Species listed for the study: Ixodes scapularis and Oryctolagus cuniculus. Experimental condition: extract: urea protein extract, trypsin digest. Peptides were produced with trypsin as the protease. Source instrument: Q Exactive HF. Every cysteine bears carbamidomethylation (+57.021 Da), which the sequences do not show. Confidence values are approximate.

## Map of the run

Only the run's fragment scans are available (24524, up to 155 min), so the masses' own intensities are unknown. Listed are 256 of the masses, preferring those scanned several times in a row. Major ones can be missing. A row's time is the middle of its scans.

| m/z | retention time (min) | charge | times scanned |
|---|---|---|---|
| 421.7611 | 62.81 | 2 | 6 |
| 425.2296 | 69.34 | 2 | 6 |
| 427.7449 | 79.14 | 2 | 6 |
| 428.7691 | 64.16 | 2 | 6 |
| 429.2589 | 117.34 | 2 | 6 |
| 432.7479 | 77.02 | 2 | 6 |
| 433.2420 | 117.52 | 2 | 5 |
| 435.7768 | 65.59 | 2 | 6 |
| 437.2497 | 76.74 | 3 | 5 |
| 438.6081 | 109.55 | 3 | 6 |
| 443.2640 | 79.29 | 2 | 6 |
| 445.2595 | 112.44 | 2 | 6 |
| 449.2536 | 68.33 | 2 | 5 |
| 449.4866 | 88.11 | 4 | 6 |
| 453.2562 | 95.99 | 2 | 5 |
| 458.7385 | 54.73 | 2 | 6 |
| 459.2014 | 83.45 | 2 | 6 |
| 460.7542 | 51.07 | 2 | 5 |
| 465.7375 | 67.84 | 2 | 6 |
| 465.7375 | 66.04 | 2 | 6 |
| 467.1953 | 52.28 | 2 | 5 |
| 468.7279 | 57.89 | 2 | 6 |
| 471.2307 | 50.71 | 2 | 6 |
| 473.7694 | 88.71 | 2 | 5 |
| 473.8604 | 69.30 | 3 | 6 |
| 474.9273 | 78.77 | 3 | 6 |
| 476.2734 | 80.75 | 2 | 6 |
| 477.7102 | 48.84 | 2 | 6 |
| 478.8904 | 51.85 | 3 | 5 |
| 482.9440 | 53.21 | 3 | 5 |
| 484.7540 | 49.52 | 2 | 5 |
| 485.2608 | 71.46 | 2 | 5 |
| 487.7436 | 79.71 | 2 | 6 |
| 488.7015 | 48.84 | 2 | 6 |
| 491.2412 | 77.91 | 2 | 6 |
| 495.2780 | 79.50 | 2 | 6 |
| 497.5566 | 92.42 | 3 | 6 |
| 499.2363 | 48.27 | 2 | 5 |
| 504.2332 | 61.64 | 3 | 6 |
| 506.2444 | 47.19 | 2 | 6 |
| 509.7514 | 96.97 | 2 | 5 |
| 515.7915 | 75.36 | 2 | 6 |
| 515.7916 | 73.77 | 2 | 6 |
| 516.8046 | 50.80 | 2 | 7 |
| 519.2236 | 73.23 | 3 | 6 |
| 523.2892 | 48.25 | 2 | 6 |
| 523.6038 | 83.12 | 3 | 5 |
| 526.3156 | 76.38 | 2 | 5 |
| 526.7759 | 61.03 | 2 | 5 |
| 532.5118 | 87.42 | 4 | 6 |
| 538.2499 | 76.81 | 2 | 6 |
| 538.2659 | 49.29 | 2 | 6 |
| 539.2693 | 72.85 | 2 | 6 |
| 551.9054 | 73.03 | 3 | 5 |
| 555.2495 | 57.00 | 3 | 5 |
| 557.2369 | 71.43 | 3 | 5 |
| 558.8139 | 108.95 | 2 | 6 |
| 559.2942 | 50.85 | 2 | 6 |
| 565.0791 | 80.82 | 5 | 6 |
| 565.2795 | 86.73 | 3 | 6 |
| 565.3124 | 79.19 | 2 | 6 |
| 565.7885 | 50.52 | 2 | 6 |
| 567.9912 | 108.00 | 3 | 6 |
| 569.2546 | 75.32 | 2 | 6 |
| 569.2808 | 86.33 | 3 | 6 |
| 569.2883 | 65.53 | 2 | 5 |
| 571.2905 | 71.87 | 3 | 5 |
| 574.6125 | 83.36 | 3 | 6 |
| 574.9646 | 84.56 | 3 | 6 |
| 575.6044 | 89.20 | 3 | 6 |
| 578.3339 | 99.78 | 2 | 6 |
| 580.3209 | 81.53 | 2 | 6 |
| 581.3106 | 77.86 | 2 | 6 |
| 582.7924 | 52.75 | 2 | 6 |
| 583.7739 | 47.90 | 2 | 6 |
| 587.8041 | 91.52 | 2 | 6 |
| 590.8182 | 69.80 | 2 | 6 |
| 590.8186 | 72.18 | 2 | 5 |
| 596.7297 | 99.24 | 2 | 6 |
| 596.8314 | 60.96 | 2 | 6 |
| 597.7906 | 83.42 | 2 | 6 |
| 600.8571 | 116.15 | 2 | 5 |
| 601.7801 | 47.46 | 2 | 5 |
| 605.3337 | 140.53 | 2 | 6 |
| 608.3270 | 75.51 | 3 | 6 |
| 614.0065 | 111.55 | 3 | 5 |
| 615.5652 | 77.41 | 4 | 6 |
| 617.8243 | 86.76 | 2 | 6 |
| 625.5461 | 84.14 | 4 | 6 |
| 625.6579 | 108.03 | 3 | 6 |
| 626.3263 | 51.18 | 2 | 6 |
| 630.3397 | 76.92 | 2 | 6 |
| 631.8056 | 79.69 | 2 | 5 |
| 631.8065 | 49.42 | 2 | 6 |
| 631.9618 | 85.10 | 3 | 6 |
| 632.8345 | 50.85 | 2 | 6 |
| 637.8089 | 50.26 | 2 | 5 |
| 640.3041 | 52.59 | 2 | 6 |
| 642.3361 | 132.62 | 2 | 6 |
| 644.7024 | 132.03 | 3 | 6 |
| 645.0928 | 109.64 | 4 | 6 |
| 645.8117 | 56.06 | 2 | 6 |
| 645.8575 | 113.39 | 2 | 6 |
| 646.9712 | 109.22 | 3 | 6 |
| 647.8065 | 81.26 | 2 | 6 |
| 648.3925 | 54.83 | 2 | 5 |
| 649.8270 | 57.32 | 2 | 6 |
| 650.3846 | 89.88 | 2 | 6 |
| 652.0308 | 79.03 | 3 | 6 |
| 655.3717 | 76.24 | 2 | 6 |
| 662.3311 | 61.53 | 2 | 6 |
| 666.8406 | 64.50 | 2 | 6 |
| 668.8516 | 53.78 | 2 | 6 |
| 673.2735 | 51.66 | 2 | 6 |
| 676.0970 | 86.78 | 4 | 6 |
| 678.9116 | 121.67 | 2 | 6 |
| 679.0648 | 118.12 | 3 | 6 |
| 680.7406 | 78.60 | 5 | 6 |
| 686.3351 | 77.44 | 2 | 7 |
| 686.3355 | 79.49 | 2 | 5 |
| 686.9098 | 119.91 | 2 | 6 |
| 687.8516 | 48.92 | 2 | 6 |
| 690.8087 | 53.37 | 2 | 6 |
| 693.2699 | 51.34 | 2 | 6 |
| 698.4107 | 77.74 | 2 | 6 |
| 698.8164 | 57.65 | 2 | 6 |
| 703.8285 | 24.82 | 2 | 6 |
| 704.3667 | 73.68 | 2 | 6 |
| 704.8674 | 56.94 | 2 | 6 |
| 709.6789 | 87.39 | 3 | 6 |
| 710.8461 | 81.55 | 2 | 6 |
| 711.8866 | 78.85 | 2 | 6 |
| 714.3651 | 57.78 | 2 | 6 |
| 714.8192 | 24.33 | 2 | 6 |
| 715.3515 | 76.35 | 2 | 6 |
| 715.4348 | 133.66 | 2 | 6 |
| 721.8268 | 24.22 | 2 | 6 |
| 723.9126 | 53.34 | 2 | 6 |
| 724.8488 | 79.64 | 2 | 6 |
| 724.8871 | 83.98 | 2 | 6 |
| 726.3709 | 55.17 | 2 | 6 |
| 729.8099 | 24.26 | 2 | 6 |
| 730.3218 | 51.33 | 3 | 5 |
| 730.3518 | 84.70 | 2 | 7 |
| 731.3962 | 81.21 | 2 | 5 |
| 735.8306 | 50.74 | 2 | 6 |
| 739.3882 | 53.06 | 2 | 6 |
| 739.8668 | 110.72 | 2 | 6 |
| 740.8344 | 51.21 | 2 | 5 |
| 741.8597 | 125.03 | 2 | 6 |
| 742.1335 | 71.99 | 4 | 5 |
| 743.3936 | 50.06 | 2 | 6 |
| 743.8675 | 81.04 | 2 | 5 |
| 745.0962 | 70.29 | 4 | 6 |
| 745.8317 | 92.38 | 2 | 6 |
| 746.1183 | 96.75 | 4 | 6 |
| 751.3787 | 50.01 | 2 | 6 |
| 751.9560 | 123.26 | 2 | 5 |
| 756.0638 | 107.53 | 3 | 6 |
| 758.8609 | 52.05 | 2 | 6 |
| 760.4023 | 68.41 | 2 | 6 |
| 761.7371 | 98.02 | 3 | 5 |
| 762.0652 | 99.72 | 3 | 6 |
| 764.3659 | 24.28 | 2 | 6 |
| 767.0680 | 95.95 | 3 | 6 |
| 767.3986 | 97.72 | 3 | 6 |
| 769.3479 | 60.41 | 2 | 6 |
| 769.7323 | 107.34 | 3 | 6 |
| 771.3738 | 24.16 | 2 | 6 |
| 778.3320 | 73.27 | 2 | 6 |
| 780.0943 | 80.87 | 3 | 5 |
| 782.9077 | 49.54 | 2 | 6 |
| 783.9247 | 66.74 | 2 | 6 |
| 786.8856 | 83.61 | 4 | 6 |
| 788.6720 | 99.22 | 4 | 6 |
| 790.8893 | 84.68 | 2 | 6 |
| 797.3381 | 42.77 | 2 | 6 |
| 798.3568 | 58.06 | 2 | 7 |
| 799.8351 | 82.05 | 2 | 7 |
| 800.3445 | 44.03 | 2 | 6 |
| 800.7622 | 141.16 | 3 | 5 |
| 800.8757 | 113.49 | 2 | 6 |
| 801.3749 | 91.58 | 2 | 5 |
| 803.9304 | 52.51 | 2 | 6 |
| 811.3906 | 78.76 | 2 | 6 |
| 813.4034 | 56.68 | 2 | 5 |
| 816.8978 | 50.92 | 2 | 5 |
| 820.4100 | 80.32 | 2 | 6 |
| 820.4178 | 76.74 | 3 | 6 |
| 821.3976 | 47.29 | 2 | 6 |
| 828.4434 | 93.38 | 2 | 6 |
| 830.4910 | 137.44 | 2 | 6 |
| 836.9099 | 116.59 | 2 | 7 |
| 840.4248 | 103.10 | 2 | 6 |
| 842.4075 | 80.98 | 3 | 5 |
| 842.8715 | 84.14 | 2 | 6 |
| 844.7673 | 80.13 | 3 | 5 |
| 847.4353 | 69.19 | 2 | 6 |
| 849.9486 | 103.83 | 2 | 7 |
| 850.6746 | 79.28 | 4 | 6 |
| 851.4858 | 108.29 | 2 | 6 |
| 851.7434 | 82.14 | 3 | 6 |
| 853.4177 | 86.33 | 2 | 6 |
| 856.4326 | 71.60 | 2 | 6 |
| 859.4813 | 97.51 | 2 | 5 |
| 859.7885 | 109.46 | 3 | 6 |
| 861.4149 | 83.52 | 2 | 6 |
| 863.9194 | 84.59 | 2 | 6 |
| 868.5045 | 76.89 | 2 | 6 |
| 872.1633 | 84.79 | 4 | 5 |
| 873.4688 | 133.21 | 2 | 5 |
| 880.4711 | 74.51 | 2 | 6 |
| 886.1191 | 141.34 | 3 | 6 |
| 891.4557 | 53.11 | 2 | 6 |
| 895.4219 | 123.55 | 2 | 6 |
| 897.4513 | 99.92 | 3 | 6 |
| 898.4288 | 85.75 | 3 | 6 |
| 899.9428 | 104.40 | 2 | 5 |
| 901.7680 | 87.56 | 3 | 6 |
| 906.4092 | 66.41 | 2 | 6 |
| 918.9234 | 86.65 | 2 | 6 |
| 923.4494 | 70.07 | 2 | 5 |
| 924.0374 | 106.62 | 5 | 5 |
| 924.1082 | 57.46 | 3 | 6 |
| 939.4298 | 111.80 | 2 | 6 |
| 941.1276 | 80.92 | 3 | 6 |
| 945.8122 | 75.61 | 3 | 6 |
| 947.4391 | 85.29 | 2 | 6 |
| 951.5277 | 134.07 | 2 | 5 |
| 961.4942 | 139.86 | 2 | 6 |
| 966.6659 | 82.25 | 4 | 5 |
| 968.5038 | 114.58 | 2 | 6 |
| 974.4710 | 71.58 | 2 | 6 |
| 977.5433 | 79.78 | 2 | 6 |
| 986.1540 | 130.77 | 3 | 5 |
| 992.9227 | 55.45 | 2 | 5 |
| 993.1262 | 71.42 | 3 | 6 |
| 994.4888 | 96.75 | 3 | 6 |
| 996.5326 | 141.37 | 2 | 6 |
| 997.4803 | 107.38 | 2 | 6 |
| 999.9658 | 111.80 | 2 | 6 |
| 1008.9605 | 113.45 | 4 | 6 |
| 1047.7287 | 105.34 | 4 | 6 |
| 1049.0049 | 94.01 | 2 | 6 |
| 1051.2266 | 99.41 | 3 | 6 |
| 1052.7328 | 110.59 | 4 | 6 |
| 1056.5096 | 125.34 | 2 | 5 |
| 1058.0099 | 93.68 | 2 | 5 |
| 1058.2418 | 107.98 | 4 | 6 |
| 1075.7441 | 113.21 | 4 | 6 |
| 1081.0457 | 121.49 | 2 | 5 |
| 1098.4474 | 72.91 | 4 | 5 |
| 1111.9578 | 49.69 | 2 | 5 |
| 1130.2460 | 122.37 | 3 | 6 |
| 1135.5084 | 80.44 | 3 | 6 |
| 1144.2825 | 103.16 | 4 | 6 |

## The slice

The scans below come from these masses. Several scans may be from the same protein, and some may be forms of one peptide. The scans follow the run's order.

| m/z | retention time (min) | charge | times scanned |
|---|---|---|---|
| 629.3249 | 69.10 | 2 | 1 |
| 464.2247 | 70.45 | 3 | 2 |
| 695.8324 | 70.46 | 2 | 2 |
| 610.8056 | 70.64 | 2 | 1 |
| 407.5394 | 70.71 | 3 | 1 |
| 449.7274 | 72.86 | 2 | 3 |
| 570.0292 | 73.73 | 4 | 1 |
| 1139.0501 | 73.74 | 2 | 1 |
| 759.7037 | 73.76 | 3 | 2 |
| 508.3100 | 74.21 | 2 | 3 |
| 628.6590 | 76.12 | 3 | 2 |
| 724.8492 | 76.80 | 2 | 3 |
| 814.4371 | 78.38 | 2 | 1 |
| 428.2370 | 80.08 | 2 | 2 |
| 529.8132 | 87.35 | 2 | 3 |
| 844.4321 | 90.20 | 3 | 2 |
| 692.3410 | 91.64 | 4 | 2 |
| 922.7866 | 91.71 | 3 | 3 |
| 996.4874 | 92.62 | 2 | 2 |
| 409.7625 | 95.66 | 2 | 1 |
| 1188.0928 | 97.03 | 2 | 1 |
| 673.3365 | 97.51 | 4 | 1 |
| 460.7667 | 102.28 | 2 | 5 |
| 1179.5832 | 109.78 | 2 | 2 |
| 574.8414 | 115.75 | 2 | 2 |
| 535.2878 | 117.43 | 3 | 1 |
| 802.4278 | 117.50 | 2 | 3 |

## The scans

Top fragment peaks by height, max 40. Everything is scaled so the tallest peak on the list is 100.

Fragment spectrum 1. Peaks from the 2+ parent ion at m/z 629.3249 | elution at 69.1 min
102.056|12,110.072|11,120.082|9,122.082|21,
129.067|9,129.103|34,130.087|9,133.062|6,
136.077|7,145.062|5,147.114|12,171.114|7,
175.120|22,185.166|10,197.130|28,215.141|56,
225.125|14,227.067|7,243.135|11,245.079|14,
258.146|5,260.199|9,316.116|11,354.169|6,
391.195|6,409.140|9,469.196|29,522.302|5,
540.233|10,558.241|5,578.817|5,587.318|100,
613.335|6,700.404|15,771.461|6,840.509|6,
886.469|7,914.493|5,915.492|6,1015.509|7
First choice: EIEDALPVTDR
Confidence: 99%
From: Hemelipoglycoprotein, putative (IscW_ISCW012424, B7QGE3)
Peak assignments:
175.120: y1
391.195: y3
587.318: y5
700.404: y6
886.469: y8
1015.509: y9
243.135: b2
558.241: b5
225.125: b2-H2O
354.169: b3-H2O
469.196: b4-H2O
540.233: b5-H2O
102.056: a1
215.141: a2
197.130: internal-PV
227.067: internal-ED-H2O
245.079: internal-ED
316.116: internal-EDA

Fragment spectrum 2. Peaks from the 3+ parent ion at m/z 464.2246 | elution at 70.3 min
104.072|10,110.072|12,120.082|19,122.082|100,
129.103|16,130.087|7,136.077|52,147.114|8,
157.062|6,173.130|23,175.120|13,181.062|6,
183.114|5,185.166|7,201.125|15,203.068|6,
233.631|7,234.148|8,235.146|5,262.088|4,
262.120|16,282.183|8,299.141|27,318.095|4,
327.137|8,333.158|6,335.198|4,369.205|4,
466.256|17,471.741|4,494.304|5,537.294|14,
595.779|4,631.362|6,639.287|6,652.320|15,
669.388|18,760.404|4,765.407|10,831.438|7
First choice: LSDDEAEHFLSK
Confidence: 99%
From: Hemelipoglycoprotein, putative (IscW_ISCW012424, B7QGE3)
Peak assignments:
147.114: y1
234.148: y2
494.304: y4
631.362: y5
760.404: y6
831.438: y7
595.779: y10++
639.287: y11++
201.125: b2
129.103: y1-H2O
130.087: y1-NH3
471.741: y8-H2O++
183.114: b2-H2O
173.130: a2
318.095: internal-SDD
110.072: imm(H)
120.082: imm(F)
Another precursor seems to contribute: YYVTVIDAPGHR, 3+, precursor 464.24. Ions: y1 175.120, b2 327.137, y3 369.205, y4 466.256, y5 537.294, y6 652.320, y7 765.407

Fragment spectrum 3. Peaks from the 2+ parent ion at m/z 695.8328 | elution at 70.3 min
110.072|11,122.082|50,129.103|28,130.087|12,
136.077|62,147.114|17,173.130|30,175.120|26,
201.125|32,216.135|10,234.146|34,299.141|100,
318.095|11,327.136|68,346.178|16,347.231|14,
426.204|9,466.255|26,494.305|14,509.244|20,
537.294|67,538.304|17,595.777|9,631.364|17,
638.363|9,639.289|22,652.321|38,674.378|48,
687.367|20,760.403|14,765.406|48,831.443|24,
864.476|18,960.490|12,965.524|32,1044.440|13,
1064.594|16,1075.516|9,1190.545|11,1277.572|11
Same neutral mass as scan 2, in a different charge state and at about the same time. Recurring here: scan 2's y1, y2, y4, y5, y6, y7, y10++ and y11++.
First choice: LSDDEAEHFLSK
Confidence: 99%
From: Hemelipoglycoprotein, putative (IscW_ISCW012424, B7QGE3)
Peak assignments:
147.114: y1
234.146: y2
347.231: y3
494.305: y4
631.364: y5
760.403: y6
831.443: y7
960.490: y8
1075.516: y9
1190.545: y10
595.777: y10++
1277.572: y11
639.289: y11++
201.125: b2
1044.440: b9
129.103: y1-H2O
130.087: y1-NH3
216.135: y2-H2O
173.130: a2
318.095: internal-SDD
110.072: imm(H)
Another precursor seems to contribute: YYVTVIDAPGHR, 2+, precursor 695.86. Ions: y1 175.120, b2 327.136, b3 426.204, y4 466.255, y5 537.294, y6 652.321, y7 765.406, y8 864.476, y9 965.524, y10 1064.594

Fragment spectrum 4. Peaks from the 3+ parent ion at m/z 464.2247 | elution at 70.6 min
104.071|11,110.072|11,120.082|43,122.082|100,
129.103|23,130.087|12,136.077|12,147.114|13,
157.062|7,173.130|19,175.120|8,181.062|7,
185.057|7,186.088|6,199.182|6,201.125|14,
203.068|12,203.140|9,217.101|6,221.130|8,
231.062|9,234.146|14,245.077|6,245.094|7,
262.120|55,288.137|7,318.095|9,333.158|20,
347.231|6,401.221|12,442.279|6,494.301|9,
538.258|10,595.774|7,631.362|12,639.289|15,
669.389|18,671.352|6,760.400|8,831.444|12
Same precursor as scan 2 and at about the same time. The peaks in common include that scan's y1, y2, y4, y5, y6, y7, y10++ and y11++.
First choice: LSDDEAEHFLSK
Confidence: 99%
From: Hemelipoglycoprotein, putative (IscW_ISCW012424, B7QGE3)
Peak assignments:
147.114: y1
234.146: y2
347.231: y3
494.301: y4
631.362: y5
760.400: y6
831.444: y7
538.258: y9++
595.774: y10++
639.289: y11++
201.125: b2
129.103: y1-H2O
130.087: y1-NH3
173.130: a2
318.095: internal-SDD
110.072: imm(H)
120.082: imm(F)

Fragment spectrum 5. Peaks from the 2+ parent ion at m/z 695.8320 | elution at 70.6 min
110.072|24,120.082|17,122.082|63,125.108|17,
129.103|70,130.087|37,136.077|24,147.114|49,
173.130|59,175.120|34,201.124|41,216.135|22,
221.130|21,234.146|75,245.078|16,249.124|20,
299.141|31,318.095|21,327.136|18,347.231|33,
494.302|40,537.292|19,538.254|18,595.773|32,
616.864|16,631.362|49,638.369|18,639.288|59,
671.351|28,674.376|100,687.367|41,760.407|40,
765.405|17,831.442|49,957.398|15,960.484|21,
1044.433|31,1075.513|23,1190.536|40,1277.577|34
Same precursor as scan 3 and at about the same time. The peaks in common include scan 3's y6, y7, y8, y9, y10, y10++, y11 and y11++.
First choice: LSDDEAEHFLSK
Confidence: 99%
From: Hemelipoglycoprotein, putative (IscW_ISCW012424, B7QGE3)
Peak assignments:
147.114: y1
234.146: y2
347.231: y3
494.302: y4
631.362: y5
760.407: y6
831.442: y7
960.484: y8
1075.513: y9
1190.536: y10
595.773: y10++
1277.577: y11
639.288: y11++
201.124: b2
1044.433: b9
129.103: y1-H2O
130.087: y1-NH3
216.135: y2-H2O
173.130: a2
245.078: internal-DE
318.095: internal-SDD
110.072: imm(H)
120.082: imm(F)

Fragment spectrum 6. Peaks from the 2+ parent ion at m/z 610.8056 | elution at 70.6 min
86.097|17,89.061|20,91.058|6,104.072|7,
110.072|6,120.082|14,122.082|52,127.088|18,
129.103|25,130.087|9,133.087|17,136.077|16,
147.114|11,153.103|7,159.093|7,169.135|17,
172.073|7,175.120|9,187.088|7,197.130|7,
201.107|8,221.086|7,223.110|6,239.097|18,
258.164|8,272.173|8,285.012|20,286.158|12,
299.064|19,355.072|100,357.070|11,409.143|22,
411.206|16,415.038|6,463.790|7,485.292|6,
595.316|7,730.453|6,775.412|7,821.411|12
First choice: VWNPEWHPR
Confidence: 80%
Other candidates: none of these (20%)
From: Hemelipoglycoprotein, putative (IscW_ISCW012424, B7QGE3), if the peptide is right
Peak assignments:
175.120: y1
272.173: y2
595.316: y4
821.411: y6
411.206: y6++
286.158: b2
258.164: a2
110.072: imm(H)
159.093: imm(W)

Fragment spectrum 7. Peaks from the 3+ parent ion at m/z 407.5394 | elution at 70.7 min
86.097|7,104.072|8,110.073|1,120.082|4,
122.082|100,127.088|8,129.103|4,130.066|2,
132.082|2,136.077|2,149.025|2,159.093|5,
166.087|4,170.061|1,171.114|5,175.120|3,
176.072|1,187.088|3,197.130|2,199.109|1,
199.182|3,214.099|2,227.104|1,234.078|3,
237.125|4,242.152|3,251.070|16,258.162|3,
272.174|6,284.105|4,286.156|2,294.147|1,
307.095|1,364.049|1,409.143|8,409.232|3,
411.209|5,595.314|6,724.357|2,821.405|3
First choice: VWNPEWHPR
Confidence: 98%
From: Hemelipoglycoprotein, putative (IscW_ISCW012424, B7QGE3)
Peak assignments:
175.120: y1
272.174: y2
409.232: y3
595.314: y4
724.357: y5
821.405: y6
411.209: y6++
286.156: b2
258.162: a2
110.073: imm(H)
159.093: imm(W)

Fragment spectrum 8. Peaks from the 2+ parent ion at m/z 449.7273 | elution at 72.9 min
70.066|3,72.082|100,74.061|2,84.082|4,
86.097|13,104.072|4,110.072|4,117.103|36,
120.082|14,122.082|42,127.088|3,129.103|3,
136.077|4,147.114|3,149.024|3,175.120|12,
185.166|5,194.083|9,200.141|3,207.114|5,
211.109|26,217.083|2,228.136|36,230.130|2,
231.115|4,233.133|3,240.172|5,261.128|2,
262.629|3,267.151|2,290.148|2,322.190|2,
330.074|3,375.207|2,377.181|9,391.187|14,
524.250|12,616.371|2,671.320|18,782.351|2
First choice: VQFFSDR
Confidence: 99%
From: Hemelipoglycoprotein, putative (IscW_ISCW012424, B7QGE3)
Peak assignments:
175.120: y1
290.148: y2
377.181: y3
524.250: y4
262.629: y4++
671.320: y5
228.136: b2
375.207: b3
782.351: y6-NH3
391.187: y6-H2O++
211.109: b2-NH3
200.141: a2
72.082: imm(V)
120.082: imm(F)

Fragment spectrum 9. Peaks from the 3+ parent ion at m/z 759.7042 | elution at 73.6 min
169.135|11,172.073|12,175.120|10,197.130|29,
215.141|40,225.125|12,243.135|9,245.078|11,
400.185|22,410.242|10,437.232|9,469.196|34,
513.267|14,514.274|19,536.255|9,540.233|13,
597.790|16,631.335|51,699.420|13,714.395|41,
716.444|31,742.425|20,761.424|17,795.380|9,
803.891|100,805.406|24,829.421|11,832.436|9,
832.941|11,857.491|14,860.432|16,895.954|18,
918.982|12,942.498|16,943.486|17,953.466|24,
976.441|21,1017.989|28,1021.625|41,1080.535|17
First choice: EIEDALPVTDREYDHVYGR
Confidence: 90%
From: Hemelipoglycoprotein, putative (IscW_ISCW012424, B7QGE3)
Peak assignments:
175.120: y1
631.335: y5
597.790: y9++
803.891: y13++
860.432: y14++
895.954: y15++
953.466: y16++
1017.989: y17++
243.135: b2
795.380: y13-NH3++
225.125: b2-H2O
469.196: b4-H2O
540.233: b5-H2O
215.141: a2
169.135: internal-PV-CO
197.130: internal-PV
245.078: internal-ED

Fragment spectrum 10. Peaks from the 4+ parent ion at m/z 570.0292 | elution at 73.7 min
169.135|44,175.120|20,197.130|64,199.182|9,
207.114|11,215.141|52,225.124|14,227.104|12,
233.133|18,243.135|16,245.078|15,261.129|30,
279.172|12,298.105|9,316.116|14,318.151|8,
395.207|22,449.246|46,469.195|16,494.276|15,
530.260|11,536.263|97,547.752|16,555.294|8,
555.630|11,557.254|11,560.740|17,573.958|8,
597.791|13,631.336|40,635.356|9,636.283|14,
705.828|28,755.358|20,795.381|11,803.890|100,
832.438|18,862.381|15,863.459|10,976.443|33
The same neutral mass as scan 9, in a different charge state and at about the same time. The peaks in common include that scan's b2, y1, y5, y9++ and y13++.
First choice: EIEDALPVTDREYDHVYGR
Confidence: 99%
From: Hemelipoglycoprotein, putative (IscW_ISCW012424, B7QGE3)
Peak assignments:
175.120: y1
395.207: y3
494.276: y4
631.336: y5
597.791: y9++
705.828: y11++
755.358: y12++
803.890: y13++
536.263: y13+++
573.958: y14+++
243.135: b2
795.381: y13-NH3++
225.124: b2-H2O
469.195: b4-H2O
215.141: a2
169.135: internal-PV-CO
197.130: internal-PV
245.078: internal-ED
298.105: internal-EDA-H2O
316.116: internal-EDA

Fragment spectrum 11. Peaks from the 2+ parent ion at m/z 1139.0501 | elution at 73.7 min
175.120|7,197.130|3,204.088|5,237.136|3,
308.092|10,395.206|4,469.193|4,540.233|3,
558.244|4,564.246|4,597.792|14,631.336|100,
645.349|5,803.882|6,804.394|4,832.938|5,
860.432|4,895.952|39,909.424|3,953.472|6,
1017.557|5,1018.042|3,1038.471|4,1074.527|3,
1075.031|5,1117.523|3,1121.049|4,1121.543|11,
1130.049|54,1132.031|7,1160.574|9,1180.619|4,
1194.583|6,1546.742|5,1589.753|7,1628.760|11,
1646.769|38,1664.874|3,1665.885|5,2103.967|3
The same neutral mass as scan 10, in a different charge state and at about the same time. The peaks in common include scan 10's y1, y3, y5, y9++ and y13++.
First choice: EIEDALPVTDREYDHVYGR
Confidence: 99%
From: Hemelipoglycoprotein, putative (IscW_ISCW012424, B7QGE3)
Peak assignments:
175.120: y1
395.206: y3
631.336: y5
909.424: y7
1038.471: y8
1194.583: y9
597.792: y9++
803.882: y13++
860.432: y14++
895.952: y15++
953.472: y16++
1074.527: y18++
558.244: b5
1646.769: b14
1589.753: y13-NH3
469.193: b4-H2O
540.233: b5-H2O
1628.760: b14-H2O
1130.049: parent-H2O++
197.130: internal-PV
237.136: internal-HV
564.246: internal-DREY
1075.031: y18++ isotope

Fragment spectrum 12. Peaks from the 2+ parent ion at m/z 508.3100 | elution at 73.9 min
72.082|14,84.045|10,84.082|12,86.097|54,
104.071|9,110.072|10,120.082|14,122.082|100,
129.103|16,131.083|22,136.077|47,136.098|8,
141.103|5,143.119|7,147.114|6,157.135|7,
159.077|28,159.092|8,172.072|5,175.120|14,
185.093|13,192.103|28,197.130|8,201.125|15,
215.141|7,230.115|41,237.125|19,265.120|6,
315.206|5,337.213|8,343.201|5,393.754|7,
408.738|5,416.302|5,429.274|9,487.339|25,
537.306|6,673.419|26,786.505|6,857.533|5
First choice: SAALWALKR
Confidence: 99%
From: Hemelipoglycoprotein, putative (IscW_ISCW012424, B7QGE3)
Peak assignments:
175.120: y1
416.302: y3
487.339: y4
673.419: y5
337.213: y5++
786.505: y6
393.754: y6++
429.274: y7++
159.077: b2
230.115: b3
343.201: b4
131.083: a2
315.206: a4
84.082: imm(K-NH3)
86.097: imm(L/I)
159.092: imm(W)

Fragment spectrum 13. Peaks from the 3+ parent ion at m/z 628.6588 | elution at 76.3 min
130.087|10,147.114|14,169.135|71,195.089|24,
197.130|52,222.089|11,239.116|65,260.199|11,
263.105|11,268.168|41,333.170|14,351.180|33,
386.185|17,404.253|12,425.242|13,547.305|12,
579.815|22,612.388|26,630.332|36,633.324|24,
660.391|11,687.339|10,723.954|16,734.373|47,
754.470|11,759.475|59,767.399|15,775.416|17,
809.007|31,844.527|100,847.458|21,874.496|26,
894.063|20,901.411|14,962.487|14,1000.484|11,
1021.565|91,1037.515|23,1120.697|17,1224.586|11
First choice: VNHPVIDFDLTNDKEK
Confidence: 99%
From: Hemelipoglycoprotein, putative (IscW_ISCW012424, B7QGE3)
Peak assignments:
147.114: y1
404.253: y3
633.324: y5
734.373: y6
847.458: y7
962.487: y8
1224.586: y10
767.399: y13++
351.180: b3
547.305: b5
660.391: b6
775.416: b7
1037.515: b9
130.087: y1-NH3
333.170: b3-H2O
425.242: internal-PVID
687.339: internal-PVIDFD

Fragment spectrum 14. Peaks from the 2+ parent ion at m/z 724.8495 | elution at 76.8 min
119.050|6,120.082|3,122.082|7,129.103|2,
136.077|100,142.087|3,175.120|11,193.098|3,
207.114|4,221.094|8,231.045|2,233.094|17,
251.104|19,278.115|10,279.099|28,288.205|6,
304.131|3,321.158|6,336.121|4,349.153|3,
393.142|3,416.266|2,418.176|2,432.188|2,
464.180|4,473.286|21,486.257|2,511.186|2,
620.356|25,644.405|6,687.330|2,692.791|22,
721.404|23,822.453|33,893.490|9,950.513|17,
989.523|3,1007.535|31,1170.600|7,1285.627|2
First choice: YDYGGATTFGQIR
Confidence: 99%
From: Hemelipoglycoprotein, putative (IscW_ISCW012424, B7QGE3)
Peak assignments:
175.120: y1
288.205: y2
416.266: y3
473.286: y4
620.356: y5
721.404: y6
822.453: y7
893.490: y8
950.513: y9
1007.535: y10
1170.600: y11
1285.627: y12
279.099: b2
989.523: y10-H2O
251.104: a2
193.098: internal-YG-CO
221.094: internal-YG
278.115: internal-YGG
336.121: internal-DYG
349.153: internal-YGGA
393.142: internal-DYGG
120.082: imm(F)
136.077: imm(Y)

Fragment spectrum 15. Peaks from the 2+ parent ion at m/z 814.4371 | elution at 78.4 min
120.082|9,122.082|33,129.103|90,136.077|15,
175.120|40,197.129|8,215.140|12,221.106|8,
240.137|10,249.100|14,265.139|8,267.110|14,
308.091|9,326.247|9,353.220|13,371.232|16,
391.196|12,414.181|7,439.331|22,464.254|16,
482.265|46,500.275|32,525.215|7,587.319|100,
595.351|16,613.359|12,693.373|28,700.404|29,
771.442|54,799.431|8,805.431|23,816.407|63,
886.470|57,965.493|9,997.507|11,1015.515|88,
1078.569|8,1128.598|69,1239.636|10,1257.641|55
Compared with scan 1, this peptide measures about 370.22 Da heavier. Recurring here: that scan's y1, y3, y5, y6, y8 and y9. Shifted by that mass: that scan's b2 to 613.359 (b5 here).
First choice: ELKEIEDALPVTDR
Confidence: 99%
From: Hemelipoglycoprotein, putative (IscW_ISCW012424, B7QGE3)
Peak assignments:
175.120: y1
391.196: y3
587.319: y5
700.404: y6
771.442: y7
886.470: y8
1015.515: y9
1128.598: y10
1257.641: y11
693.373: y12++
371.232: b3
500.275: b4
613.359: b5
997.507: y9-H2O
1239.636: y11-H2O
353.220: b3-H2O
482.265: b4-H2O
595.351: b5-H2O
215.140: a2
805.431: parent-H2O++
197.129: internal-PV

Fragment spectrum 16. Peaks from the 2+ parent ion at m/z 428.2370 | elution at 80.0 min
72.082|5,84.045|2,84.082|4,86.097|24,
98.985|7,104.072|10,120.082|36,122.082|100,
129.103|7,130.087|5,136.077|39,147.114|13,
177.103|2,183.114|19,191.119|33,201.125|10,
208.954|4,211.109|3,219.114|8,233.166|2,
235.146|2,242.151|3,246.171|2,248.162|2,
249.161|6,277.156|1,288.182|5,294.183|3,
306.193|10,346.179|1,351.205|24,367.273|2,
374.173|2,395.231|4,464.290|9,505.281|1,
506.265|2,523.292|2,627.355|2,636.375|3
First choice: EVYLGFK
Confidence: 95%
From: Hemelipoglycoprotein, putative (IscW_ISCW012424, B7QGE3)
Peak assignments:
147.114: y1
294.183: y2
351.205: y3
464.290: y4
627.355: y5
129.103: y1-H2O
130.087: y1-NH3
277.156: y2-NH3
211.109: b2-H2O
374.173: b3-H2O
201.125: a2
72.082: imm(V)
84.045: imm(E-H2O)
84.082: imm(K-NH3)
86.097: imm(L/I)
120.082: imm(F)
136.077: imm(Y)

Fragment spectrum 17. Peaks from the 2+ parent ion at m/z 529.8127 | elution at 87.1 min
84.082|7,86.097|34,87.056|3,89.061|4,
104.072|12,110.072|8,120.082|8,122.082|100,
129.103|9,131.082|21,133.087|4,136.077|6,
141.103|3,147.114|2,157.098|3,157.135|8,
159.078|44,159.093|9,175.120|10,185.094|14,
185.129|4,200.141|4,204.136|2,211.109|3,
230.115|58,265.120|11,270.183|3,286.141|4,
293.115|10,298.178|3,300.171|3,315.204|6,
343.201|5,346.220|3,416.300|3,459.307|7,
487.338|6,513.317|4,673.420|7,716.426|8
Compared with scan 12, the neutral mass is about 43.01 Da heavier. Shared peaks include that scan's b2, b3, b4 and y1. Shifted by that mass: that scan's y3 to 459.307, y5 to 716.426.
First choice: SAALWALK[+43.0058]R
Confidence: 90%
From: Hemelipoglycoprotein, putative (IscW_ISCW012424, B7QGE3)
Peak assignments:
175.120: y1
346.220: y2
459.307: y3
716.426: y5
159.078: b2
230.115: b3
343.201: b4
513.317: y4-NH3
131.082: a2
315.204: a4
157.135: internal-AL-CO
185.129: internal-AL
300.171: internal-LW
86.097: imm(L/I)
159.093: imm(W)

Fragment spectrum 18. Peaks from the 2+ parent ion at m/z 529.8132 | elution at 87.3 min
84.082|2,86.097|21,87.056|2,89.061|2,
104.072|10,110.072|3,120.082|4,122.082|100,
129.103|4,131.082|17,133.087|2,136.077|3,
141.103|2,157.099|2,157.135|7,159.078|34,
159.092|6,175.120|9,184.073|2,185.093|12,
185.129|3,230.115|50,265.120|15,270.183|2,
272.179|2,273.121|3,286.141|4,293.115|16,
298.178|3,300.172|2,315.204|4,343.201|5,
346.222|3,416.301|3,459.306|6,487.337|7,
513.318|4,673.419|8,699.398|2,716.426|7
Same precursor as scan 17 and at about the same time. Shared peaks include that scan's b2, b3, b4, y1, y2, y3 and y5.
First choice: SAALWALK[+43.0058]R
Confidence: 90%
From: Hemelipoglycoprotein, putative (IscW_ISCW012424, B7QGE3)
Peak assignments:
175.120: y1
346.222: y2
459.306: y3
716.426: y5
159.078: b2
230.115: b3
343.201: b4
513.318: y4-NH3
699.398: y5-NH3
131.082: a2
315.204: a4
157.135: internal-AL-CO
185.129: internal-AL
272.179: internal-LW-CO
300.172: internal-LW
86.097: imm(L/I)
159.092: imm(W)

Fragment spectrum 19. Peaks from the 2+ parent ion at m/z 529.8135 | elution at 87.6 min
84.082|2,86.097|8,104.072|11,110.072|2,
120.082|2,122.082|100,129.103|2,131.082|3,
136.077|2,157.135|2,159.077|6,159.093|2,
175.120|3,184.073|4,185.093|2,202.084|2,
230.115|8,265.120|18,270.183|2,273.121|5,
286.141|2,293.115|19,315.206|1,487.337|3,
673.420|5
First choice: [+43.0058]-SAALWALKR
Confidence: 40%
Other candidates: none of these (60%)
From: Hemelipoglycoprotein, putative (IscW_ISCW012424, B7QGE3), if the peptide is right
Peak assignments:
175.120: y1
487.337: y4
673.420: y5
202.084: b2
273.121: b3
184.073: b2-H2O
84.082: imm(K-NH3)
86.097: imm(L/I)
159.093: imm(W)

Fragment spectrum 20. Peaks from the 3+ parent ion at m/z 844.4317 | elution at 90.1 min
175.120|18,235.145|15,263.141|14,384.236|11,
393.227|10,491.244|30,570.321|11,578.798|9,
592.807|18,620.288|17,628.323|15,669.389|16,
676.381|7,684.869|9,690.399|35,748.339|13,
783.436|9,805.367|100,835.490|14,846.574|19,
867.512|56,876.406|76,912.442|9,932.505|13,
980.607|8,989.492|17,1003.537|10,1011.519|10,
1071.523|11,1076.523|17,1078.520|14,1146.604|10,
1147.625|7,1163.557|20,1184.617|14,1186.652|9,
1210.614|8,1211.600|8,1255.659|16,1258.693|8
First choice: RQVWVNCQLALSSLAGQEGCVR
Confidence: 99%
From: Hemelipoglycoprotein, putative (IscW_ISCW012424, B7QGE3)
Peak assignments:
175.120: y1
491.244: y4
620.288: y5
805.367: y7
876.406: y8
989.492: y9
1076.523: y10
1163.557: y11
384.236: b3
570.321: b4
669.389: b5
783.436: b6
1071.523: b8
1184.617: b9
592.807: b9++
628.323: b10++
684.869: b11++

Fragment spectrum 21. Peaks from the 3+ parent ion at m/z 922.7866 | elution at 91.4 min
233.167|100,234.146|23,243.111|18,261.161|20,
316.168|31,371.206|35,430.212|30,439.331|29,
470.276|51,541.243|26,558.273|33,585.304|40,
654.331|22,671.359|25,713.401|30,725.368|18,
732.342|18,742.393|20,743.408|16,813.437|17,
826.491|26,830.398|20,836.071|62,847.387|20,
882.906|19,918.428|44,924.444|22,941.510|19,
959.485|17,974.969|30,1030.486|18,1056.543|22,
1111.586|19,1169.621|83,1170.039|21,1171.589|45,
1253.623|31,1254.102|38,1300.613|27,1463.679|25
First choice: FIPAFNQLAATEYEDDDIKDVHSK
Confidence: 99%
From: Hemelipoglycoprotein, putative (IscW_ISCW012424, B7QGE3)
Peak assignments:
234.146: y2
371.206: y3
470.276: y4
585.304: y5
713.401: y6
826.491: y7
941.510: y8
1056.543: y9
1300.613: y11
1463.679: y12
732.342: y12++
847.387: y14++
882.906: y15++
918.428: y16++
974.969: y17++
836.071: y22+++
261.161: b2
1030.486: y18-NH3++
233.167: a2
243.111: internal-NQ
316.168: internal-PAF
430.212: internal-PAFN
558.273: internal-PAFNQ
671.359: internal-PAFNQL

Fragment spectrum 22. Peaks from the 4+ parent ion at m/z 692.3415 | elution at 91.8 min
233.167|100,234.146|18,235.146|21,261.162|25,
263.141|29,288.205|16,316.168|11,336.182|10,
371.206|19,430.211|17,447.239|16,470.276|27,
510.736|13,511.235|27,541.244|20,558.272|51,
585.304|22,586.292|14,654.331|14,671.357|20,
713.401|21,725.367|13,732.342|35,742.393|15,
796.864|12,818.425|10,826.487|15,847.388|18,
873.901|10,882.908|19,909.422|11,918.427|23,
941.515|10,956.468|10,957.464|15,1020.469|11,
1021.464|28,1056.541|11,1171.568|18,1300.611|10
The same neutral mass as scan 21, at another charge and at about the same time. The peaks in common include scan 21's y7, y8, y9, y11, y12++, y14++, y15++ and y16++.
First choice: FIPAFNQLAATEYEDDDIKDVHSK
Confidence: 99%
From: Hemelipoglycoprotein, putative (IscW_ISCW012424, B7QGE3)
Peak assignments:
234.146: y2
371.206: y3
470.276: y4
585.304: y5
713.401: y6
826.487: y7
941.515: y8
1056.541: y9
1171.568: y10
586.292: y10++
1300.611: y11
732.342: y12++
796.864: y13++
847.388: y14++
882.908: y15++
918.427: y16++
261.162: b2
818.425: b7
873.901: y15-H2O++
909.422: y16-H2O++
233.167: a2
316.168: internal-PAF
430.211: internal-PAFN
558.272: internal-PAFNQ
671.357: internal-PAFNQL

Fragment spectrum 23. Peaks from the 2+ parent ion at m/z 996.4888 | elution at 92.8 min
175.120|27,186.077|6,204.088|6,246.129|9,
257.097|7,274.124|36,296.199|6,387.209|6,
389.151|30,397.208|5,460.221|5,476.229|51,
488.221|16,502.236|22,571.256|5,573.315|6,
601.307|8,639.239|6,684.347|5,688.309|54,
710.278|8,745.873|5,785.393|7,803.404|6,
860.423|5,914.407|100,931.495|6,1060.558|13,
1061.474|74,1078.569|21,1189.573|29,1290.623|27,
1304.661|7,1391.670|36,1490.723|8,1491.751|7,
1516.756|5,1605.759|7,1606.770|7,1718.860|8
First choice: ICLDVTTKFPEPDWDR
Confidence: 99%
From: Hemelipoglycoprotein, putative (IscW_ISCW012424, B7QGE3)
Peak assignments:
175.120: y1
476.229: y3
688.309: y5
914.407: y7
1061.474: y8
1189.573: y9
1290.623: y10
1391.670: y11
745.873: y12++
1605.759: y13
1718.860: y14
274.124: b2
387.209: b3
502.236: b4
601.307: b5
803.404: b7
931.495: b8
1078.569: b9
1304.661: b11
1516.756: b13
684.347: b6-H2O
785.393: b7-H2O
1060.558: b9-H2O
246.129: a2
389.151: internal-CLD
488.221: internal-CLDV
1606.770: y13 isotope

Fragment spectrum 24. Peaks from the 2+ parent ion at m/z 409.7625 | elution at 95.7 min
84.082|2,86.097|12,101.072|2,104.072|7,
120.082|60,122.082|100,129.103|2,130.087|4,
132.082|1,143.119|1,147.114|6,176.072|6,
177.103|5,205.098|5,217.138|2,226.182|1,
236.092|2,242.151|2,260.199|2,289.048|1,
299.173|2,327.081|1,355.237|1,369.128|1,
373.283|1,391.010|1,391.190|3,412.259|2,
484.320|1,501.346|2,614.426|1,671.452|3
First choice: FGLQLIK
Confidence: 85%
Other candidates: FGIQLLK (15%)
Mass alone cannot separate the I and L versions.
From: Hemelipoglycoprotein, putative (IscW_ISCW012424, B7QGE3)
Peak assignments (top candidate):
147.114: y1
260.199: y2
373.283: y3
501.346: y4
614.426: y5
671.452: y6
205.098: b2
129.103: y1-H2O
130.087: y1-NH3
484.320: y4-NH3
177.103: a2
242.151: internal-LQ
299.173: internal-GLQ
355.237: internal-LQL
412.259: internal-GLQL
84.082: imm(K-NH3)
86.097: imm(L/I)
101.072: imm(Q)
120.082: imm(F)

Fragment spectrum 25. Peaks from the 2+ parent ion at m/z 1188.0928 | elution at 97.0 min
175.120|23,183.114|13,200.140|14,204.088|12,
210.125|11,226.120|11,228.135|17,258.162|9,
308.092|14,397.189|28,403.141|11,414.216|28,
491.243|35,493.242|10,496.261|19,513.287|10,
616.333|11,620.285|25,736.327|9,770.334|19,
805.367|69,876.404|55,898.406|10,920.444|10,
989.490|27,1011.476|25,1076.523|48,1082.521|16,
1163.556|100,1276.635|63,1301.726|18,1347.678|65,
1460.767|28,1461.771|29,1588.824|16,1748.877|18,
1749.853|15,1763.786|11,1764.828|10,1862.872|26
Against scan 20, this peptide measures about 156.10 Da lighter. Recurring here: scan 20's y1, y4, y5, y7, y8, y9, y10 and y11. Moved by the same mass: that scan's b3 to 228.135 (b2 here), b4 to 414.216 (b3 here), b5 to 513.287 (b4 here).
First choice: QVWVNCQLALSSLAGQEGCVR
Confidence: 99%
From: Hemelipoglycoprotein, putative (IscW_ISCW012424, B7QGE3)
Peak assignments:
175.120: y1
491.243: y4
620.285: y5
805.367: y7
876.404: y8
989.490: y9
1076.523: y10
1163.556: y11
1276.635: y12
1347.678: y13
1460.767: y14
1588.824: y15
228.135: b2
414.216: b3
513.287: b4
210.125: b2-H2O
397.189: b3-NH3
496.261: b4-NH3
770.334: b6-NH3
1011.476: b8-NH3
1082.521: b9-NH3
200.140: a2
403.141: internal-NCQ
1461.771: y14 isotope

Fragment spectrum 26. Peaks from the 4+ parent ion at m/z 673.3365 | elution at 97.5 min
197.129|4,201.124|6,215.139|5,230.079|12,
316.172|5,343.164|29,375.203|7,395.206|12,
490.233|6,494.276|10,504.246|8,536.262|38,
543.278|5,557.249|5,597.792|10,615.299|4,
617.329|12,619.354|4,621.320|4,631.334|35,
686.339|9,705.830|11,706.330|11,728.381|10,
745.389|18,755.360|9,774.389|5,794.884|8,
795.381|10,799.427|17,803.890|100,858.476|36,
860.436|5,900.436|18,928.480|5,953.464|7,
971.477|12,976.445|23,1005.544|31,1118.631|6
First choice: [+43.0058]-ELKEIEDALPVTDREYDHVYGR
Confidence: 50%
Other candidates: ELK[+43.0058]EIEDALPVTDREYDHVYGR (30%); none of these (20%)
Localization is not certain.
From: Hemelipoglycoprotein, putative (IscW_ISCW012424, B7QGE3), if the peptide is right
Peak assignments (top candidate):
395.206: y3
494.276: y4
631.334: y5
316.172: y5++
597.792: y9++
705.830: y11++
755.360: y12++
803.890: y13++
536.262: y13+++
860.436: y14++
953.464: y16++
543.278: b4
900.436: b7
971.477: b8
794.884: y13-H2O++
795.381: y13-NH3++
197.129: internal-PV
201.124: internal-VT
706.330: y11++ isotope

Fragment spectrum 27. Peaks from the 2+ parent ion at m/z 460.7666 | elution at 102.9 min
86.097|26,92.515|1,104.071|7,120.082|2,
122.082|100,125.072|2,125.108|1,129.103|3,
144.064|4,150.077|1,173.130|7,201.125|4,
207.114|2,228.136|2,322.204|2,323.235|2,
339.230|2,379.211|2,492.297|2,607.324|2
First choice: LSLDLFGR
Confidence: 99%
From: Hemelipoglycoprotein, putative (IscW_ISCW012424, B7QGE3)
Peak assignments:
379.211: y3
492.297: y4
607.324: y5
201.125: b2
173.130: a2
86.097: imm(L/I)
120.082: imm(F)

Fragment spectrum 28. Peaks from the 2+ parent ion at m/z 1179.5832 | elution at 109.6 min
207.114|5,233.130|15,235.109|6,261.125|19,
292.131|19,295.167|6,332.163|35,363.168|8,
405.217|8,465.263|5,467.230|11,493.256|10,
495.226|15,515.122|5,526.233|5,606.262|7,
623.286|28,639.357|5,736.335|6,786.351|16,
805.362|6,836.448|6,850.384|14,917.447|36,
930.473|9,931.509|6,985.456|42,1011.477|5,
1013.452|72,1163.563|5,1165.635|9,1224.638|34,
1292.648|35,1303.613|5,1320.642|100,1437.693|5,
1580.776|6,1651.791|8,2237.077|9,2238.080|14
Relative to scan 20, this peptide measures about 173.12 Da lighter. Recurring here: that scan's y7 and y11. Shifted by that mass: that scan's b9 to 1011.477 (b8 here).
First choice: [-17.0265]-QVWVNCQLALSSLAGQEGCVR
Confidence: 60%
Other candidates: none of these (40%)
From: Hemelipoglycoprotein, putative (IscW_ISCW012424, B7QGE3), if the peptide is right
Peak assignments:
805.362: y7
1163.563: y11
1011.477: b8

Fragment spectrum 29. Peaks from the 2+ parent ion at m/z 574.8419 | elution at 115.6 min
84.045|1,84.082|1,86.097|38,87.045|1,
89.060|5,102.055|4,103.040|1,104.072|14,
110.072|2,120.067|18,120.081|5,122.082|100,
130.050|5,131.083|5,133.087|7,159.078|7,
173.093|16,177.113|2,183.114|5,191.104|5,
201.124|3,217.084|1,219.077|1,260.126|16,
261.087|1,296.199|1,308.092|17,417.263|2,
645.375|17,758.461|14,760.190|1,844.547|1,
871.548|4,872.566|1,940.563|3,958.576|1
First choice: RLFLDLLSAT
Confidence: 99%
From: Hemelipoglycoprotein, putative (IscW_ISCW012424, B7QGE3)
Peak assignments:
120.067: y1
191.104: y2
417.263: b3
645.375: b5
758.461: b6
871.548: b7
958.576: b8
102.055: y1-H2O
173.093: y2-H2O
260.126: y3-H2O
940.563: b8-H2O
131.083: internal-SA-CO
159.078: internal-SA
183.114: internal-LS-H2O
201.124: internal-LS
86.097: imm(L/I)
120.081: imm(F)

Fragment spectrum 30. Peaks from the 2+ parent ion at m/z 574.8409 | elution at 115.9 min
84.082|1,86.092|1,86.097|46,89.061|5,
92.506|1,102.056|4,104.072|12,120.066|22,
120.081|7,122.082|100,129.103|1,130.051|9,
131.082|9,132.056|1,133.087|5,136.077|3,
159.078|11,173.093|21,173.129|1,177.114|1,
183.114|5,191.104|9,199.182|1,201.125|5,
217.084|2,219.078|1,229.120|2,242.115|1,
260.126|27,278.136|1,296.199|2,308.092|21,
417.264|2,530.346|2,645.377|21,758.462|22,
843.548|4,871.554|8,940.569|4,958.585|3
Same precursor as scan 29 and at about the same time. Recurring here: that scan's b3, b5, b6, b7, b8, y1 and y2.
First choice: RLFLDLLSAT
Confidence: 99%
From: Hemelipoglycoprotein, putative (IscW_ISCW012424, B7QGE3)
Peak assignments:
120.066: y1
191.104: y2
278.136: y3
417.264: b3
530.346: b4
645.377: b5
758.462: b6
871.554: b7
958.585: b8
102.056: y1-H2O
173.093: y2-H2O
260.126: y3-H2O
940.569: b8-H2O
843.548: a7
131.082: internal-SA-CO
159.078: internal-SA
173.129: internal-LS-CO
183.114: internal-LS-H2O
201.125: internal-LS
229.120: internal-LD
86.097: imm(L/I)
120.081: imm(F)

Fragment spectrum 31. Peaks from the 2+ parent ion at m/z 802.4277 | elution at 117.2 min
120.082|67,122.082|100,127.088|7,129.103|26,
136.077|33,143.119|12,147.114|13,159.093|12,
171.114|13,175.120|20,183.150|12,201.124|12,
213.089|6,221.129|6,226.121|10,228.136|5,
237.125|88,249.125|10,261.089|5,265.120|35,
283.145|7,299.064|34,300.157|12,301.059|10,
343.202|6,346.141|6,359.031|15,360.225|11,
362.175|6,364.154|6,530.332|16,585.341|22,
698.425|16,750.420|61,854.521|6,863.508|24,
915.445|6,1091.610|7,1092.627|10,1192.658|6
First choice: TYFTDLLGYGLNVK
Confidence: 99%
From: Hemelipoglycoprotein, putative (IscW_ISCW012424, B7QGE3)
Peak assignments:
147.114: y1
360.225: y3
530.332: y5
750.420: y7
863.508: y8
1091.610: y10
1192.658: y11
265.120: b2
129.103: y1-H2O
343.202: y3-NH3
237.125: a2
143.119: internal-LG-CO
171.114: internal-LG
221.129: internal-FT-CO
228.136: internal-LN
249.125: internal-FT
346.141: internal-FTD-H2O
364.154: internal-FTD
120.082: imm(F)
136.077: imm(Y)

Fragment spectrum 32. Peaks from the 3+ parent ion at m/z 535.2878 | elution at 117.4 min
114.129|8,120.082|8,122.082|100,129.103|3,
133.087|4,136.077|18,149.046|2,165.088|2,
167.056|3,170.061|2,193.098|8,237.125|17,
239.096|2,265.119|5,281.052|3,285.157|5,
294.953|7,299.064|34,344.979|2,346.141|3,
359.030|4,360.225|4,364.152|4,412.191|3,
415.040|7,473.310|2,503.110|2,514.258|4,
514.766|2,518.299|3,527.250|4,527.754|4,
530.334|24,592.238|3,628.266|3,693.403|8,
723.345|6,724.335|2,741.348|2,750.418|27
Same neutral mass as scan 31, at another charge and at about the same time. Recurring here: that scan's b2, y3, y5 and y7.
First choice: TYFTDLLGYGLNVK
Confidence: 99%
From: Hemelipoglycoprotein, putative (IscW_ISCW012424, B7QGE3)
Peak assignments:
360.225: y3
473.310: y4
530.334: y5
693.403: y6
750.418: y7
265.119: b2
412.191: b3
628.266: b5
741.348: b6
129.103: y1-H2O
723.345: b6-H2O
237.125: a2
285.157: internal-GLN
346.141: internal-FTD-H2O
364.152: internal-FTD
120.082: imm(F)
136.077: imm(Y)

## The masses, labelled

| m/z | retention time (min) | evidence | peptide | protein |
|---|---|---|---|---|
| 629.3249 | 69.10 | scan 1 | EIEDALPVTDR | Hemelipoglycoprotein, putative (B7QGE3) |
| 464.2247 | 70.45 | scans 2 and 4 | LSDDEAEHFLSK | Hemelipoglycoprotein, putative (B7QGE3) |
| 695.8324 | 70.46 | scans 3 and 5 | LSDDEAEHFLSK | Hemelipoglycoprotein, putative (B7QGE3) |
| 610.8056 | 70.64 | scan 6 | VWNPEWHPR (uncertain) | Hemelipoglycoprotein, putative (B7QGE3), if the peptide is right |
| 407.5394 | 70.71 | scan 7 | VWNPEWHPR | Hemelipoglycoprotein, putative (B7QGE3) |
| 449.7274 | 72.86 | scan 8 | VQFFSDR | Hemelipoglycoprotein, putative (B7QGE3) |
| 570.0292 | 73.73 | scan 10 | EIEDALPVTDREYDHVYGR | Hemelipoglycoprotein, putative (B7QGE3) |
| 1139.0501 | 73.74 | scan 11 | EIEDALPVTDREYDHVYGR | Hemelipoglycoprotein, putative (B7QGE3) |
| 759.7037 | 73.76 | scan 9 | EIEDALPVTDREYDHVYGR | Hemelipoglycoprotein, putative (B7QGE3) |
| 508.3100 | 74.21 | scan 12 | SAALWALKR | Hemelipoglycoprotein, putative (B7QGE3) |
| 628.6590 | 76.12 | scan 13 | VNHPVIDFDLTNDKEK | Hemelipoglycoprotein, putative (B7QGE3) |
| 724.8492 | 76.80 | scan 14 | YDYGGATTFGQIR | Hemelipoglycoprotein, putative (B7QGE3) |
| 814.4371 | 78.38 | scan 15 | ELKEIEDALPVTDR | Hemelipoglycoprotein, putative (B7QGE3) |
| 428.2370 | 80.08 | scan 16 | EVYLGFK | Hemelipoglycoprotein, putative (B7QGE3) |
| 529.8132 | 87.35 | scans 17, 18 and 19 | SAALWALK[+43.0058]R | Hemelipoglycoprotein, putative (B7QGE3) |
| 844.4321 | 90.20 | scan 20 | RQVWVNCQLALSSLAGQEGCVR | Hemelipoglycoprotein, putative (B7QGE3) |
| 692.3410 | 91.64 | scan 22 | FIPAFNQLAATEYEDDDIKDVHSK | Hemelipoglycoprotein, putative (B7QGE3) |
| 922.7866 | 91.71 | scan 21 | FIPAFNQLAATEYEDDDIKDVHSK | Hemelipoglycoprotein, putative (B7QGE3) |
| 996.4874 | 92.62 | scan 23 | ICLDVTTKFPEPDWDR | Hemelipoglycoprotein, putative (B7QGE3) |
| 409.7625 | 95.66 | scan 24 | FGLQLIK | Hemelipoglycoprotein, putative (B7QGE3) |
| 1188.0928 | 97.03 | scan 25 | QVWVNCQLALSSLAGQEGCVR | Hemelipoglycoprotein, putative (B7QGE3) |
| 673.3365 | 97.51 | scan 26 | [+43.0058]-ELKEIEDALPVTDREYDHVYGR (only a guess) | Hemelipoglycoprotein, putative (B7QGE3), if the peptide is right |
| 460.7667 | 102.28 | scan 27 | LSLDLFGR | Hemelipoglycoprotein, putative (B7QGE3) |
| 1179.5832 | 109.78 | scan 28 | [-17.0265]-QVWVNCQLALSSLAGQEGCVR (uncertain) | Hemelipoglycoprotein, putative (B7QGE3), if the peptide is right |
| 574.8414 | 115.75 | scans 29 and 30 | RLFLDLLSAT | Hemelipoglycoprotein, putative (B7QGE3) |
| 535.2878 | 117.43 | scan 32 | TYFTDLLGYGLNVK | Hemelipoglycoprotein, putative (B7QGE3) |
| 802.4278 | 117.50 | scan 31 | TYFTDLLGYGLNVK | Hemelipoglycoprotein, putative (B7QGE3) |

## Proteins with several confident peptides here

- Scans 1, 2, 3, 4, 5, 7, 8, 9, 10, 11, 12, 13, 14, 15, 16, 17, 18, 20, 21, 22, 23, 24, 25, 27, 29, 30, 31 and 32: 18 peptides of Hemelipoglycoprotein, putative (IscW_ISCW012424, B7QGE3). These scans cover residues 94-133, 176-185, 193-199, 203-214, 241-262, 334-342, 460-472, 481-487, 542-571, 769-782, 811-819, 904-910 and 923-938 of its 1325 residues. Scans 6, 19, 26 and 28 may belong here too.